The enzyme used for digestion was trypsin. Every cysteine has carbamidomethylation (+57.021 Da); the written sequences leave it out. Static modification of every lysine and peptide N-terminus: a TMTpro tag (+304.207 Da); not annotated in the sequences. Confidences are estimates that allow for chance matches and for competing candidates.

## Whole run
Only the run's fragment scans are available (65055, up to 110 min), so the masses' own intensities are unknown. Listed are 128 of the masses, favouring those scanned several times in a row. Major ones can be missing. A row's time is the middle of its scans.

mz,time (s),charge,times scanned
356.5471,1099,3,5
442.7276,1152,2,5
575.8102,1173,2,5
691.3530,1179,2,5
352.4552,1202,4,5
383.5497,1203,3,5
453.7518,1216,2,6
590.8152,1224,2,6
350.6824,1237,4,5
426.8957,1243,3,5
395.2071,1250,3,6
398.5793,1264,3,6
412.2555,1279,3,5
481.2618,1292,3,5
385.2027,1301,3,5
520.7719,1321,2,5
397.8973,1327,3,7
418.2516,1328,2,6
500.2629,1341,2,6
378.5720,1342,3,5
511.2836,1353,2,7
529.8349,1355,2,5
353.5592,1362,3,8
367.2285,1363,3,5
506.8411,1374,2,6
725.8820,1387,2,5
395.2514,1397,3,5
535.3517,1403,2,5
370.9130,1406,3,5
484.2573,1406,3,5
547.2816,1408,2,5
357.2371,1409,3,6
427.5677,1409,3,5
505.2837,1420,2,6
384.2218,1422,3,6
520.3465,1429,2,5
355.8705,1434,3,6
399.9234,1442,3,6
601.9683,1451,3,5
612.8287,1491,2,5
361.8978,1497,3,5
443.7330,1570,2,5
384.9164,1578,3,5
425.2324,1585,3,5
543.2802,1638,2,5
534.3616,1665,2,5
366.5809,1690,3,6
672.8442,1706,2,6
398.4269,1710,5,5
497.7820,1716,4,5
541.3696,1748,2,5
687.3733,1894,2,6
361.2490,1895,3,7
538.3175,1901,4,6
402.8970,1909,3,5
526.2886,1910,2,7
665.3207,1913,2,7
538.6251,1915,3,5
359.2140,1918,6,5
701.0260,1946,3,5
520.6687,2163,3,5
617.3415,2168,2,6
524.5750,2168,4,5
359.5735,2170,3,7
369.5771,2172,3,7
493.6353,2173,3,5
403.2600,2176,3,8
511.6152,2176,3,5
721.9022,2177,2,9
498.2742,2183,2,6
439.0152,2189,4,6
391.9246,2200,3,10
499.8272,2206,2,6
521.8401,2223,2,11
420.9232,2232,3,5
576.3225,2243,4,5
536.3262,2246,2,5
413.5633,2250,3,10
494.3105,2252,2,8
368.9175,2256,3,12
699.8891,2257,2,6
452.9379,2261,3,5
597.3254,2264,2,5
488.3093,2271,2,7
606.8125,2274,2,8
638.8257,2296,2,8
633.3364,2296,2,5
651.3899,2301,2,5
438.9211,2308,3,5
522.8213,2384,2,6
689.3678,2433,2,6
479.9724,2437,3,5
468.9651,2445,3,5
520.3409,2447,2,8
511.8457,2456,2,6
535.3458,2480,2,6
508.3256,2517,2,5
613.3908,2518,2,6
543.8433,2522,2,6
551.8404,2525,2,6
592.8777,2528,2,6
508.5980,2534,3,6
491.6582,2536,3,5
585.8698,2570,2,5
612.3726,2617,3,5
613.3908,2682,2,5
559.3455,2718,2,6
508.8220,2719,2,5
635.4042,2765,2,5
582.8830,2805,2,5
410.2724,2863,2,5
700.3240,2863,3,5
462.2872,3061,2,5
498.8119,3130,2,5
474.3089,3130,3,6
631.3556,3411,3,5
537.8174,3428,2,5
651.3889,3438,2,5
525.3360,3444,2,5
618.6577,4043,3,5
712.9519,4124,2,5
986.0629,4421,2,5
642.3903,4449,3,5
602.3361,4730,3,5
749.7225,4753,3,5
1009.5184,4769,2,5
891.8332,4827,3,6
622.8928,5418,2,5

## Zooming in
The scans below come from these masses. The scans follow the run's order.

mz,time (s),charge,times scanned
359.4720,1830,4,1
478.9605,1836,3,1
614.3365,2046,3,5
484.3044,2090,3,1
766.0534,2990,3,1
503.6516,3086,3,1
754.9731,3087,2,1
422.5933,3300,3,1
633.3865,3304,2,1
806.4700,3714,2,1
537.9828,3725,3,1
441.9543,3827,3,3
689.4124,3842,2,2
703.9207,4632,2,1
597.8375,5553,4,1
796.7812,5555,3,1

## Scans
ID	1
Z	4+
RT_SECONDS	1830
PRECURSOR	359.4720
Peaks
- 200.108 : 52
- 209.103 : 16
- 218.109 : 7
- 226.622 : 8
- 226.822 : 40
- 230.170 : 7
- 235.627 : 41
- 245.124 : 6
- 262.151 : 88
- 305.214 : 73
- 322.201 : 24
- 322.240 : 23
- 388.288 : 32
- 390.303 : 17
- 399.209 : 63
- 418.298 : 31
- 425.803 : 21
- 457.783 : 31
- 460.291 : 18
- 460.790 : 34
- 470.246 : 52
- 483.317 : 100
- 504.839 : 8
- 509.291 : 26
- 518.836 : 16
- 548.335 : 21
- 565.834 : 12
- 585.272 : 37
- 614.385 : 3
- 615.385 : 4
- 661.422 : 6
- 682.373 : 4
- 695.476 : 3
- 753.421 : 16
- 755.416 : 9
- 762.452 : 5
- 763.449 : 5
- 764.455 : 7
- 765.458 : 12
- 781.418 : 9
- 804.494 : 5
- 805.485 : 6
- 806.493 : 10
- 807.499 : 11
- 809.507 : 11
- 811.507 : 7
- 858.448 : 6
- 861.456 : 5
Peaks accounted for: 262.151 -> y2 +SR; 399.209 -> y3 +H; 200.108 -> y3^2; 470.246 -> y4 +A; 235.627 -> y4^2; 585.272 -> y5 +D; 509.291 -> y6^2 +K; 418.298 -> b1 +I; 425.803 -> b2^2 +K; 483.317 -> b3^2 +D; 518.836 -> b4^2 +A; 245.124 -> y2-NH3; 226.622 -> y4-H2O^2; 390.303 -> a1; 209.103 -> int AH; 548.335 -> int KD; 305.214 -> intact tag
What it could be:
1. IKDAHSR (secure)

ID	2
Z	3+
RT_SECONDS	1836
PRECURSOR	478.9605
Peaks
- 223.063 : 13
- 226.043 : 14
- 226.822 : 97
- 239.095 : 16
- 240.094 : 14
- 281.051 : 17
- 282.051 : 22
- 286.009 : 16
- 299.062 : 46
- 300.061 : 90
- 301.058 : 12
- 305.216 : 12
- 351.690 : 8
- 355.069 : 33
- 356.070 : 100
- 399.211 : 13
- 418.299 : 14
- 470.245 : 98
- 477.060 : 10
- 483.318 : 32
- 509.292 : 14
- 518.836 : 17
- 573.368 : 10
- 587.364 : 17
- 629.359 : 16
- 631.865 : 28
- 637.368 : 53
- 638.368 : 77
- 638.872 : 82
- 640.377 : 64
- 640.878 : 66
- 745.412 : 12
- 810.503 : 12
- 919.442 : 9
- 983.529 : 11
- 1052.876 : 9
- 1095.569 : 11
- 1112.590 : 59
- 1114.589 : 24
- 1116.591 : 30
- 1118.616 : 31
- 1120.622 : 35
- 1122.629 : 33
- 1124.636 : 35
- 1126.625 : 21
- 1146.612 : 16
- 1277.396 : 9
The same neutral mass as scan 1, in a different charge state and at about the same time. Shared peaks include scan 1's b1, b3^2, b4^2, y3, y4 and y6^2.
Peaks accounted for: 399.211 -> y3 +HSR; 470.245 -> y4 +A; 509.292 -> y6^2 +KD; 418.299 -> b1 +I; 483.318 -> b3^2 +KD; 518.836 -> b4^2 +A; 587.364 -> b5^2 +H; 305.216 -> intact tag
What it could be:
1. IKDAHSR (probable)

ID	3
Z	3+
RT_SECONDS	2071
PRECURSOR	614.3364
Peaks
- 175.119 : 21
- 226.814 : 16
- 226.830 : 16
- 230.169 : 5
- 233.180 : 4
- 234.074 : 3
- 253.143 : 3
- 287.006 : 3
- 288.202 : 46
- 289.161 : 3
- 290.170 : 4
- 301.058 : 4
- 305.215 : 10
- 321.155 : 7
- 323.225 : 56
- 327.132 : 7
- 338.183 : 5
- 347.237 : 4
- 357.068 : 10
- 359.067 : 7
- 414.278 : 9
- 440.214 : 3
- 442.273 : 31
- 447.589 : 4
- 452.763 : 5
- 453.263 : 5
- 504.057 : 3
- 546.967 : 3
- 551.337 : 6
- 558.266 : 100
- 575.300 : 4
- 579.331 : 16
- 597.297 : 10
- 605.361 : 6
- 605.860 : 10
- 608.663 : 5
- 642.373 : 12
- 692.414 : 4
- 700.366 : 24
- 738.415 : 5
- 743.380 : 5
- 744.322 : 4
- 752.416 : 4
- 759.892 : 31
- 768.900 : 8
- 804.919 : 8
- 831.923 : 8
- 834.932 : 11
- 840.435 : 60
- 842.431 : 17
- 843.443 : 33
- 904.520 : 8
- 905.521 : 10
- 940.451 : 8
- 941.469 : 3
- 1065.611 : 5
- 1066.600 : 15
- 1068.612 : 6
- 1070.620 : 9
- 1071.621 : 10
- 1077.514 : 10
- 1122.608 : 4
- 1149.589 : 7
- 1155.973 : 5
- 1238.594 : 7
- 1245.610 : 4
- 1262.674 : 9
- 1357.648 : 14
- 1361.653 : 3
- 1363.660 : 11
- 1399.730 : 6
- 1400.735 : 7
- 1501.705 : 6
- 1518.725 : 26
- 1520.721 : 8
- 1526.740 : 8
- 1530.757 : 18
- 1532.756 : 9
Peaks accounted for: nothing assigned
What it could be: no reliable match

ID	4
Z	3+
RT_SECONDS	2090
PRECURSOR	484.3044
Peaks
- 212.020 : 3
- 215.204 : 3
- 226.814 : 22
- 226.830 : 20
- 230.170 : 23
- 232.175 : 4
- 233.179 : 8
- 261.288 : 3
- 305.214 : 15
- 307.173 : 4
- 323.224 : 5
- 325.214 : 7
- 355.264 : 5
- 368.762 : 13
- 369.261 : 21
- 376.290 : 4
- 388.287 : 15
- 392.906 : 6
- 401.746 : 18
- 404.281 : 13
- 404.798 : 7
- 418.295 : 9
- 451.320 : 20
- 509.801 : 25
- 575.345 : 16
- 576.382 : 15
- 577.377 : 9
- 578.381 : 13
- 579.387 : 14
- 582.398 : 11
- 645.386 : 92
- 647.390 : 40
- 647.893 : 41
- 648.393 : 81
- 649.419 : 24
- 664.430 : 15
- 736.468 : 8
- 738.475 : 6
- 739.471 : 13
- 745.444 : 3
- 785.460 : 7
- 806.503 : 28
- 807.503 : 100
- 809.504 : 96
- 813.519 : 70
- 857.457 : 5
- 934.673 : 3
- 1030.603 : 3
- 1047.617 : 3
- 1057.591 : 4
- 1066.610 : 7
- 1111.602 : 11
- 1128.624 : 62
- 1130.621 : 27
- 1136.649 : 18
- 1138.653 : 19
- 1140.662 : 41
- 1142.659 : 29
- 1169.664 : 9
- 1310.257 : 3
Peaks accounted for: 451.320 -> y1 +K; 649.419 -> y3 +PT; 325.214 -> y3^2; 1047.617 -> y7; 404.281 -> b1 +V; 575.345 -> b3 +GN; 401.746 -> b5^2 +AR; 1030.603 -> y7-NH3; 785.460 -> b5-NH3; 376.290 -> a1; 305.214 -> intact tag
What it could be:
1. VGNARPTK (probable)

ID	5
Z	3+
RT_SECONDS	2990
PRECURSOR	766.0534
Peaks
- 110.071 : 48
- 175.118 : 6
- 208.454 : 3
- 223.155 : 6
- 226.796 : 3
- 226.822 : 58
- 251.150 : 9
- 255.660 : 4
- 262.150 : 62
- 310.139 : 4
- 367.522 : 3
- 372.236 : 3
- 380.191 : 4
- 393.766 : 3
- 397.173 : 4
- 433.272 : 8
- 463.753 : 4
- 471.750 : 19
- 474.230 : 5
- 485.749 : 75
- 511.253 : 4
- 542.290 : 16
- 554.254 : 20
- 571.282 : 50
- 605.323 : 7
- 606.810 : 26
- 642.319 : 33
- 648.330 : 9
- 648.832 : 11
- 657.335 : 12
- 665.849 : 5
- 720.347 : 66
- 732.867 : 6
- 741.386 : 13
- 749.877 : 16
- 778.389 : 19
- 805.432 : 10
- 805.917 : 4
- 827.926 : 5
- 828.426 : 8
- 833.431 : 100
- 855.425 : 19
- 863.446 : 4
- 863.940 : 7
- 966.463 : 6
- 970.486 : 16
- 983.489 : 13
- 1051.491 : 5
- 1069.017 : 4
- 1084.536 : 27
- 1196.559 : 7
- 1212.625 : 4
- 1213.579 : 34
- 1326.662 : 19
Peaks accounted for: 175.118 -> y1 +R; 262.150 -> y2 +S; 474.230 -> y4 +PD; 571.282 -> y5 +P; 642.319 -> y6 +A; 741.386 -> y7 +V; 855.425 -> y8 +N; 983.489 -> y9 +Q; 1084.536 -> y10 +T; 1213.579 -> y11 +E; 1326.662 -> y12 +I; 433.272 -> b1 +Q; 605.323 -> b3 +GD; 720.347 -> b4 +D; 833.431 -> b5 +L; 970.486 -> b6 +H; 485.749 -> b6^2; 542.290 -> b7^2 +I; 1212.625 -> b8 +E; 606.810 -> b8^2; 657.335 -> b9^2 +T; 778.389 -> b11^2 +QN; 827.926 -> b12^2 +V; 863.446 -> b13^2 +A; 554.254 -> y5-NH3; 966.463 -> y9-NH3; 1196.559 -> y11-NH3; 648.330 -> b9-H2O^2; 805.432 -> a5; 223.155 -> int LH-CO; 251.150 -> int LH; 310.139 -> int PPD; 380.191 -> int HIE; 397.173 -> int PPDS; 110.071 -> imm(H); 648.832 -> b9-H2O^2 13C; 828.426 -> b12^2 13C; 863.940 -> b13^2 13C
What it could be:
1. QGDDLHIETQNVAPPDSR (secure)

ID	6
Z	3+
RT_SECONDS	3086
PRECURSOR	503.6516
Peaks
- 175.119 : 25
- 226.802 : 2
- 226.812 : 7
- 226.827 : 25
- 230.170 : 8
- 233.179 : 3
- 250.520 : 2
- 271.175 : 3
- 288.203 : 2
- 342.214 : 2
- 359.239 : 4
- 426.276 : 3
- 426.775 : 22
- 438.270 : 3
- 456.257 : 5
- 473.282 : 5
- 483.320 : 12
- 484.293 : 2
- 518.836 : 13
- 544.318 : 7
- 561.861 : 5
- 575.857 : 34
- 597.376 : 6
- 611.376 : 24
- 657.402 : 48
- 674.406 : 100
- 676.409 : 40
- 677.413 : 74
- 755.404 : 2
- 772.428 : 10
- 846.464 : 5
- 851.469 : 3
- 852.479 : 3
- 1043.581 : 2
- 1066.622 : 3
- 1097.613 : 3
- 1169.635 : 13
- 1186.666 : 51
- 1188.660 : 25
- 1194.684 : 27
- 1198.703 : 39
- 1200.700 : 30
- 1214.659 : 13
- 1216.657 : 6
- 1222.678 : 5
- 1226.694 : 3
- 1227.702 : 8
Peaks accounted for: 175.119 -> y1 +R; 288.203 -> y2 +I; 359.239 -> y3 +A; 473.282 -> y4 +N; 544.318 -> y5 +A; 657.402 -> y6 +L; 772.428 -> y7 +D; 426.775 -> b2^2 +KD; 483.320 -> b3^2 +L; 518.836 -> b4^2 +A; 575.857 -> b5^2 +N; 611.376 -> b6^2 +A; 271.175 -> y2-NH3; 342.214 -> y3-NH3; 456.257 -> y4-NH3; 755.404 -> y7-NH3
What it could be:
1. KDLANAIR (secure)

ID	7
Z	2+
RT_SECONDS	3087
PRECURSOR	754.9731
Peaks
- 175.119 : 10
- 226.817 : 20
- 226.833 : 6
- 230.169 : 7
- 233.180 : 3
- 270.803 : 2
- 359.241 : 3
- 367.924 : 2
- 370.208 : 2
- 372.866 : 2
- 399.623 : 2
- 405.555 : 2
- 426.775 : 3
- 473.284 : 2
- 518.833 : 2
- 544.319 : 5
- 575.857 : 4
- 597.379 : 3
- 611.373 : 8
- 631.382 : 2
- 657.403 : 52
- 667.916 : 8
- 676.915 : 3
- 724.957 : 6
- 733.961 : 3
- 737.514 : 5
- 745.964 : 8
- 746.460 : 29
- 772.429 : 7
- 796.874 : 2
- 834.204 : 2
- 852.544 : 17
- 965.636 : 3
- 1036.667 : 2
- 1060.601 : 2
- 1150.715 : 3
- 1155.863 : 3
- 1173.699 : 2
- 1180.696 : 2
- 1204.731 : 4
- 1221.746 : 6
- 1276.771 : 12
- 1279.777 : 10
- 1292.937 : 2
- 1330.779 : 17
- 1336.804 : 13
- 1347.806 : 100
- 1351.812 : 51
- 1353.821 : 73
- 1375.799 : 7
The same neutral mass as scan 6, at another charge and at about the same time. Recurring here: that scan's b5^2, b6^2, y1, y3, y4, y5, y6 and y7.
Peaks accounted for: 175.119 -> y1 +R; 359.241 -> y3 +AI; 473.284 -> y4 +N; 544.319 -> y5 +A; 657.403 -> y6 +L; 772.429 -> y7 +D; 737.514 -> b1 +K; 852.544 -> b2 +D; 965.636 -> b3 +L; 1036.667 -> b4 +A; 518.833 -> b4^2; 1150.715 -> b5 +N; 575.857 -> b5^2; 1221.746 -> b6 +A; 611.373 -> b6^2; 667.916 -> b7^2 +I; 1204.731 -> b6-NH3; 745.964 -> precursor-H2O^2; 746.460 -> precursor-NH3^2; 370.208 -> int LANA
What it could be:
1. KDLANAIR (secure)

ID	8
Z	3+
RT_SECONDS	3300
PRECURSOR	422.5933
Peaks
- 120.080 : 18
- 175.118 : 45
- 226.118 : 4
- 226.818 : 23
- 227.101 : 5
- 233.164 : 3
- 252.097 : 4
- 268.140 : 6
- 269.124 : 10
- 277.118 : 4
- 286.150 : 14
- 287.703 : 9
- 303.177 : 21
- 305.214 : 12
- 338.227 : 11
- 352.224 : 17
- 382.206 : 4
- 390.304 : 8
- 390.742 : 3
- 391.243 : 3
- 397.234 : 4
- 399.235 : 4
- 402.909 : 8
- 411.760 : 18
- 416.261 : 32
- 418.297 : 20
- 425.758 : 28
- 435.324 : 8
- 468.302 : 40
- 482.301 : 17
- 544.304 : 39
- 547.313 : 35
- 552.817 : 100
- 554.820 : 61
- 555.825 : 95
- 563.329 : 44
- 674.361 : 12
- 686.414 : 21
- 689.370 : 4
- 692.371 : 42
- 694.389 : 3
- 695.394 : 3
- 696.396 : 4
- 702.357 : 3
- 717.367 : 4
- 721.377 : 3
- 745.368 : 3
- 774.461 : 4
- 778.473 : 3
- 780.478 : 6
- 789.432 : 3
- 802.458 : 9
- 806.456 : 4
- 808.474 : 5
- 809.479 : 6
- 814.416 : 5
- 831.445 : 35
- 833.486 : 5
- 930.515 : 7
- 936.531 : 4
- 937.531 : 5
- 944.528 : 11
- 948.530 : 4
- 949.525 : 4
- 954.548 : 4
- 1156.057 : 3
Peaks accounted for: 175.118 -> y1 +R; 303.177 -> y2 +Q; 416.261 -> y3 +I; 563.329 -> y4 +F; 692.371 -> y5 +E; 418.297 -> b1 +L; 287.703 -> b2^2 +R; 352.224 -> b3^2 +E; 425.758 -> b4^2 +F; 482.301 -> b5^2 +I; 286.150 -> y2-NH3; 399.235 -> y3-NH3; 674.361 -> y5-H2O; 831.445 -> y6-NH3; 686.414 -> b3-NH3; 833.486 -> b4-NH3; 390.304 -> a1; 120.080 -> imm(F); 305.214 -> intact tag
What it could be:
1. LREFIQR (secure)

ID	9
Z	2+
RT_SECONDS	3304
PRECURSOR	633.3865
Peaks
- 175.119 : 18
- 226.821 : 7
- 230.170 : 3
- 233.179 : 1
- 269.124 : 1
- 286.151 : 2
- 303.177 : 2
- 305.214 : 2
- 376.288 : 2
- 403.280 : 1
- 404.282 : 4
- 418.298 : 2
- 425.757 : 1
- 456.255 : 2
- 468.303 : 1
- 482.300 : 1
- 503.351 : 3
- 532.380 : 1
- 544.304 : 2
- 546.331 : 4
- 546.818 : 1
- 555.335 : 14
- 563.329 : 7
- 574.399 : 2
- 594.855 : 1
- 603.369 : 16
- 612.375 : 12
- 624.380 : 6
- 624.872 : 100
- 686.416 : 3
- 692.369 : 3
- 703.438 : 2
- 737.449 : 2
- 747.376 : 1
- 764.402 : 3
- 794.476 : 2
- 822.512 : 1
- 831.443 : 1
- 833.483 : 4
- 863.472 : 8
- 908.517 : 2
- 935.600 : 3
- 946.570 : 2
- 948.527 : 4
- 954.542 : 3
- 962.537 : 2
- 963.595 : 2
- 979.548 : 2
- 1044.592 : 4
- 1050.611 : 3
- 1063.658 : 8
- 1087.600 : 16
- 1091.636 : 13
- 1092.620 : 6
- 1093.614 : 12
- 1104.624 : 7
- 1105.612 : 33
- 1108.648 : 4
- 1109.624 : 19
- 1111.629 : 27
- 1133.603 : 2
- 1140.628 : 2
Same neutral mass as scan 8, in a different charge state and at about the same time. The peaks in common include scan 8's b1, b4^2, b5^2, y1, y2, y4 and y5.
Peaks accounted for: 175.119 -> y1 +R; 303.177 -> y2 +Q; 563.329 -> y4 +FI; 692.369 -> y5 +E; 418.298 -> b1 +L; 574.399 -> b2 +R; 703.438 -> b3 +E; 425.757 -> b4^2 +F; 963.595 -> b5 +I; 482.300 -> b5^2; 546.331 -> b6^2 +Q; 286.151 -> y2-NH3; 831.443 -> y6-NH3; 686.416 -> b3-NH3; 833.483 -> b4-NH3; 946.570 -> b5-NH3; 935.600 -> a5; 624.380 -> precursor-H2O^2; 624.872 -> precursor-NH3^2; 305.214 -> intact tag
What it could be:
1. LREFIQR (secure)

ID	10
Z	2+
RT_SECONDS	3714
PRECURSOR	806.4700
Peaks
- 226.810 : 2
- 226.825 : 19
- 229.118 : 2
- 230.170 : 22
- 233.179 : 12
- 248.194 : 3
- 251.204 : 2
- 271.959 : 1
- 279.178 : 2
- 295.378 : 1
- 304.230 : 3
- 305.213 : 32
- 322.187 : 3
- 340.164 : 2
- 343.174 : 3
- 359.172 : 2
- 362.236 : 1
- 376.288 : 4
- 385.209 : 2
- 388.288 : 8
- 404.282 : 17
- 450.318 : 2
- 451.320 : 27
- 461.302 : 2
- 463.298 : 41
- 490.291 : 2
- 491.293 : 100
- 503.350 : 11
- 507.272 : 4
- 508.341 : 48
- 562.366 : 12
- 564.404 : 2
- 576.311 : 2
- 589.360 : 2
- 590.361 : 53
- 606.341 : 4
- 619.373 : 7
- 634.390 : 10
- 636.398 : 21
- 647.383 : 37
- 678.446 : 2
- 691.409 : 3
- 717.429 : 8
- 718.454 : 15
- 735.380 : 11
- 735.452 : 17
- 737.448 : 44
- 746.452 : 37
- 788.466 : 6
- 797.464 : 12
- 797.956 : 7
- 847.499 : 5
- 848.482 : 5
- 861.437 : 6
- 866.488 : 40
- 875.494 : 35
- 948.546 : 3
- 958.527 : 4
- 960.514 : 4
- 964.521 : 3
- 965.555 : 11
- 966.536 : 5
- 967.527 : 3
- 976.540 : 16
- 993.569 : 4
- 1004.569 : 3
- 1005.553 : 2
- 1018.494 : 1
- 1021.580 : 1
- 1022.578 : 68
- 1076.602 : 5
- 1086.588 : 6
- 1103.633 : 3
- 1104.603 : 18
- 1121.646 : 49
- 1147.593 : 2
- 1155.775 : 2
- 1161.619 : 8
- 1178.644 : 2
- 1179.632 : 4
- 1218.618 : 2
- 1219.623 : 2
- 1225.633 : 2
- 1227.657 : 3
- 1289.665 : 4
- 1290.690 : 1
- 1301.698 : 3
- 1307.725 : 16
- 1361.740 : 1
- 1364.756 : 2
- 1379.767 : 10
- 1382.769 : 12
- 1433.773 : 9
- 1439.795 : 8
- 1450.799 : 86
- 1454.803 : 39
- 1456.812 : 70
Peaks accounted for: 451.320 -> y1 +K; 508.341 -> y2 +G; 636.398 -> y3 +Q; 737.448 -> y4 +T; 866.488 -> y5 +E; 965.555 -> y6 +V; 1022.578 -> y7 +G; 1121.646 -> y8 +V; 491.293 -> b1 +W; 590.361 -> b2 +V; 647.383 -> b3 +G; 746.452 -> b4 +V; 875.494 -> b5 +E; 976.540 -> b6 +T; 1104.603 -> b7 +Q; 1161.619 -> b8 +G; 619.373 -> y3-NH3; 848.482 -> y5-H2O; 1004.569 -> y7-H2O; 1005.553 -> y7-NH3; 1103.633 -> y8-H2O; 958.527 -> b6-H2O; 1086.588 -> b7-H2O; 463.298 -> a1; 562.366 -> a2; 718.454 -> a4; 847.499 -> a5; 948.546 -> a6; 1076.602 -> a7; 797.464 -> precursor-H2O^2; 797.956 -> precursor-NH3^2; 229.118 -> int VE; 385.209 -> int VGVE; 305.213 -> intact tag
What it could be:
1. WVGVETQGK (secure)

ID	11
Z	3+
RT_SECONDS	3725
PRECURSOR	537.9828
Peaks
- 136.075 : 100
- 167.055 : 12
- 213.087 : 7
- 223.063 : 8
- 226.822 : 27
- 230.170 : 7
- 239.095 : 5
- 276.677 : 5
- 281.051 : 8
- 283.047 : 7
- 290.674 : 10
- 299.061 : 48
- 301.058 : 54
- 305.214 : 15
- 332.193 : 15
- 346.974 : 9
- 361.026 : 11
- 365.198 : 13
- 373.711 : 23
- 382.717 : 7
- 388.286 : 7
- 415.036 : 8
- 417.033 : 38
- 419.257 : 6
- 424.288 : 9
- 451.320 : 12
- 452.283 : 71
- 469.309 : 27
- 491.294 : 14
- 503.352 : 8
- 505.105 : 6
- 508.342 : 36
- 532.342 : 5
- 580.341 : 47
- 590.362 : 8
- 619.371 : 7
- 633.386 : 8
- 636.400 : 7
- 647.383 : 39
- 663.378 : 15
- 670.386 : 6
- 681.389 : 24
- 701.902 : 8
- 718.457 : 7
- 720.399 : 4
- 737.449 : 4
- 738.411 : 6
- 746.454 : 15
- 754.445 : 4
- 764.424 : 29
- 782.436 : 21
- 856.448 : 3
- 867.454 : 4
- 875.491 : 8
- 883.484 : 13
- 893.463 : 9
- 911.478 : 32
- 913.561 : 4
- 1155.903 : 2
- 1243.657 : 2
The same neutral mass as scan 10, at another charge and at about the same time. Shared peaks include that scan's b2, b3, b4, b5, y1, y2, y3 and y4.
Peaks accounted for: 451.320 -> y1 +K; 508.342 -> y2 +G; 636.400 -> y3 +Q; 737.449 -> y4 +T; 491.294 -> b1 +W; 590.362 -> b2 +V; 647.383 -> b3 +G; 746.454 -> b4 +V; 875.491 -> b5 +E; 619.371 -> y3-NH3; 718.457 -> a4; 305.214 -> intact tag
What it could be:
1. WVGVETQGK (secure)

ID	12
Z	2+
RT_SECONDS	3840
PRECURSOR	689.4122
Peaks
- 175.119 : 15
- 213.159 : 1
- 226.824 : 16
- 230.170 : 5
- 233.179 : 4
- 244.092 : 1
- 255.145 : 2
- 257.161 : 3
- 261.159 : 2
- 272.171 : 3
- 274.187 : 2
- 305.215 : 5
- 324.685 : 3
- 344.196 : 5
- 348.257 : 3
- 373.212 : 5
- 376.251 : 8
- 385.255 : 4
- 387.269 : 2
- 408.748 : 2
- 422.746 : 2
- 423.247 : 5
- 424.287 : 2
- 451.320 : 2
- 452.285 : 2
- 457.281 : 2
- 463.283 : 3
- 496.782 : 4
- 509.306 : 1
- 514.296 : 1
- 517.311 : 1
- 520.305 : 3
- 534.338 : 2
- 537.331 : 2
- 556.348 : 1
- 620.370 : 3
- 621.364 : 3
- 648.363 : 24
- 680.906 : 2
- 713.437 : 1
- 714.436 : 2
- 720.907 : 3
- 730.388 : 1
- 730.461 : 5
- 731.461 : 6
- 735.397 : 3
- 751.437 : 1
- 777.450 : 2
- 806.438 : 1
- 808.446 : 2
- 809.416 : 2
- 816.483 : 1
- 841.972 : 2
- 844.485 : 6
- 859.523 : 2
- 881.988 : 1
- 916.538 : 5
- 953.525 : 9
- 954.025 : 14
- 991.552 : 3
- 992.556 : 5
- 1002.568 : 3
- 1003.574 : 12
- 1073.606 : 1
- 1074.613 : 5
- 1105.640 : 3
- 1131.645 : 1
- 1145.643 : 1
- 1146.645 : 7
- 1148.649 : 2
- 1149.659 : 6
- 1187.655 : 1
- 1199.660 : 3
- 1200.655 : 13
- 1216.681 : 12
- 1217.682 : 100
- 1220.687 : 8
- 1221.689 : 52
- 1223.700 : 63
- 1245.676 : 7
Peaks accounted for: 175.119 -> y1 +R; 274.187 -> y2 +V; 387.269 -> y3 +L; 534.338 -> y4 +F; 730.461 -> y6 +PV; 1002.568 -> y9 +SGQ; 376.251 -> b1 +A; 463.283 -> b2 +S; 520.305 -> b3 +G; 648.363 -> b4 +Q; 844.485 -> b6 +PV; 991.552 -> b7 +F; 257.161 -> y2-NH3; 517.311 -> y4-NH3; 713.437 -> y6-NH3; 348.257 -> a1; 620.370 -> a4; 305.215 -> intact tag
What it could be:
1. ASGQPVFLVR (secure)

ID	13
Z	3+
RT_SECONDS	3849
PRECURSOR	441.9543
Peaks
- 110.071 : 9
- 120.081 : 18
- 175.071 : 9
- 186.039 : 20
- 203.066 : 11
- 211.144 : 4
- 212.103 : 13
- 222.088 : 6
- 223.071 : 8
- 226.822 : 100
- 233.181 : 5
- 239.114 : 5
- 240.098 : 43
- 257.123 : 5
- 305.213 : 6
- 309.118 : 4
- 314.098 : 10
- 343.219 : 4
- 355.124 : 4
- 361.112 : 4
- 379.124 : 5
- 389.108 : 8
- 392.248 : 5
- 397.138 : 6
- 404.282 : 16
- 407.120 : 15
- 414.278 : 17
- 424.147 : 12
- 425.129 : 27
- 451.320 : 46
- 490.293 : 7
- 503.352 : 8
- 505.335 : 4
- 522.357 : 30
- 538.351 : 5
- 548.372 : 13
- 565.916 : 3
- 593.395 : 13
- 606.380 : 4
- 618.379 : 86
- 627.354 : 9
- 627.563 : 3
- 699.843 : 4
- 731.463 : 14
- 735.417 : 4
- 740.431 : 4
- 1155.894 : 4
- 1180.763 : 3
Peaks accounted for: 451.320 -> y1 +K; 522.357 -> y2 +A; 593.395 -> y3 +A; 404.282 -> b1 +V; 503.352 -> b2 +V; 618.379 -> b3 +D; 731.463 -> b4 +L; 505.335 -> y2-NH3; 305.213 -> intact tag
What it could be:
1. VVDLAAK (secure)

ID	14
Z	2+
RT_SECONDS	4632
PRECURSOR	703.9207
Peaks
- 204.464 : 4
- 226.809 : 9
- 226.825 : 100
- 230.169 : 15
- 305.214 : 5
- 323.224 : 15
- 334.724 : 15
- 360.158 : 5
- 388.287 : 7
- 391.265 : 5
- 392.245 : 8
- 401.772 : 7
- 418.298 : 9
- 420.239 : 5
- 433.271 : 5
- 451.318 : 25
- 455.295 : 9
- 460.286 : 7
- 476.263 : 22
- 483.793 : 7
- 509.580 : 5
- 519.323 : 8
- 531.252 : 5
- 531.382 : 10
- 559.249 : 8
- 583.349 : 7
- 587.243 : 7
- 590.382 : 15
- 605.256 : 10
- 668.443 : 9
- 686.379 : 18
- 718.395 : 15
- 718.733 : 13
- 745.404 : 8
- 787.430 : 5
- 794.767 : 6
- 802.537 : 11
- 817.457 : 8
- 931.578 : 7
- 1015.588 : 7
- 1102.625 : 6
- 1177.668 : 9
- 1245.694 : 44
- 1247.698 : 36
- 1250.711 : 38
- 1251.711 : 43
Peaks accounted for: 476.263 -> y4; 817.457 -> y7 +IVE; 1015.588 -> y9 +VV; 392.245 -> b1 +S; 590.382 -> b3 +VV; 802.537 -> b5 +IV; 931.578 -> b6 +E; 305.214 -> intact tag
What it could be:
1. SVVIVEMGLR (probable)

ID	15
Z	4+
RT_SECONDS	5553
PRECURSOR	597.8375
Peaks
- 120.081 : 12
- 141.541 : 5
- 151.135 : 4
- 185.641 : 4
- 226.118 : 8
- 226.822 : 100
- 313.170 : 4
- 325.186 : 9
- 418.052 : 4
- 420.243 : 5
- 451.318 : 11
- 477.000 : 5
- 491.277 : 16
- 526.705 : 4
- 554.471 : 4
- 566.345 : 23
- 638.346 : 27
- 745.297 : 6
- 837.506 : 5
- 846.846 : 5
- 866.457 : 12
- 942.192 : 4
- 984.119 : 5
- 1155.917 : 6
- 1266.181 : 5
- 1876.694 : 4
Peaks accounted for: 451.318 -> y1 +K; 566.345 -> y2 +D; 837.506 -> y5 +ASL; 420.243 -> b1 +D; 491.277 -> b2 +A; 638.346 -> b3 +F; 866.457 -> b5 +LD; 325.186 -> int PQV; 120.081 -> imm(F)
What it could be:
1. DAFLDFTPQVLASLDK (probable)

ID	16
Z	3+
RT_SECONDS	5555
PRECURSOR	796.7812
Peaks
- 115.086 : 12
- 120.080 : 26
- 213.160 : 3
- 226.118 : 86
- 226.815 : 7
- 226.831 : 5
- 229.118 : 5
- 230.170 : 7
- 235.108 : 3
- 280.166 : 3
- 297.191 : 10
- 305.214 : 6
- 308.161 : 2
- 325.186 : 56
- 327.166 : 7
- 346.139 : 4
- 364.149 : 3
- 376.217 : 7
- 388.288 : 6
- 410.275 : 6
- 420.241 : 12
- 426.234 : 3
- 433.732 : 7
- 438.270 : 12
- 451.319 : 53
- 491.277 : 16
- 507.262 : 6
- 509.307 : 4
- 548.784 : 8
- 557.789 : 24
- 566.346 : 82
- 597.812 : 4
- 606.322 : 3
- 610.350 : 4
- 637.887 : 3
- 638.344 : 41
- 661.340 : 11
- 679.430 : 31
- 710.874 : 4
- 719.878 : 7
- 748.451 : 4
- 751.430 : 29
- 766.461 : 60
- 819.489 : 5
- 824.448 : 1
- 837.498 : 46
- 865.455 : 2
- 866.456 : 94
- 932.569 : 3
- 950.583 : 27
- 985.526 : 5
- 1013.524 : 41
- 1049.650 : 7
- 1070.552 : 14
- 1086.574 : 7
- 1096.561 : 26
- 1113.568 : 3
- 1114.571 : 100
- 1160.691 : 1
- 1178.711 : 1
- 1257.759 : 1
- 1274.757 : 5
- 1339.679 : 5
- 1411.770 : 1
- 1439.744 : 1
The same neutral mass as scan 15, in a different charge state and at about the same time. Shared peaks include scan 15's b1, b2, b3, b5, y1, y2 and y5.
Peaks accounted for: 451.319 -> y1 +K; 566.346 -> y2 +D; 679.430 -> y3 +L; 766.461 -> y4 +S; 837.498 -> y5 +A; 950.583 -> y6 +L; 1049.650 -> y7 +V; 1274.757 -> y9 +PQ; 637.887 -> y9^2; 420.241 -> b1 +D; 491.277 -> b2 +A; 638.344 -> b3 +F; 751.430 -> b4 +L; 866.456 -> b5 +D; 1013.524 -> b6 +F; 1114.571 -> b7 +T; 1339.679 -> b9 +PQ; 748.451 -> y4-H2O; 819.489 -> y5-H2O; 932.569 -> y6-H2O; 1160.691 -> y8-NH3; 1096.561 -> b7-H2O; 610.350 -> a3; 985.526 -> a6; 1086.574 -> a7; 213.160 -> int VL; 226.118 -> int PQ; 229.118 -> int LD; 325.186 -> int PQV; 327.166 -> int TPQ; 346.139 -> int DFT-H2O; 364.149 -> int DFT; 426.234 -> int TPQV; 438.270 -> int PQVL; 509.307 -> int PQVLA; 120.080 -> imm(F); 305.214 -> intact tag
What it could be:
1. DAFLDFTPQVLASLDK (secure)

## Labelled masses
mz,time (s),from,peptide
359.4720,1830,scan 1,IKDAHSR
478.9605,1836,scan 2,IKDAHSR
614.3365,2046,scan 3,no label
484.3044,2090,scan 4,VGNARPTK
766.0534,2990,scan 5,QGDDLHIETQNVAPPDSR
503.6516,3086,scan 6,KDLANAIR
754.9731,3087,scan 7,KDLANAIR
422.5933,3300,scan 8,LREFIQR
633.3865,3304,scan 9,LREFIQR
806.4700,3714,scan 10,WVGVETQGK
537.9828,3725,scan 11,WVGVETQGK
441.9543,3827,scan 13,VVDLAAK
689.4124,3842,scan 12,ASGQPVFLVR
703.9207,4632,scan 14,SVVIVEMGLR
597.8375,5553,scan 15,DAFLDFTPQVLASLDK
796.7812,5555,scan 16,DAFLDFTPQVLASLDK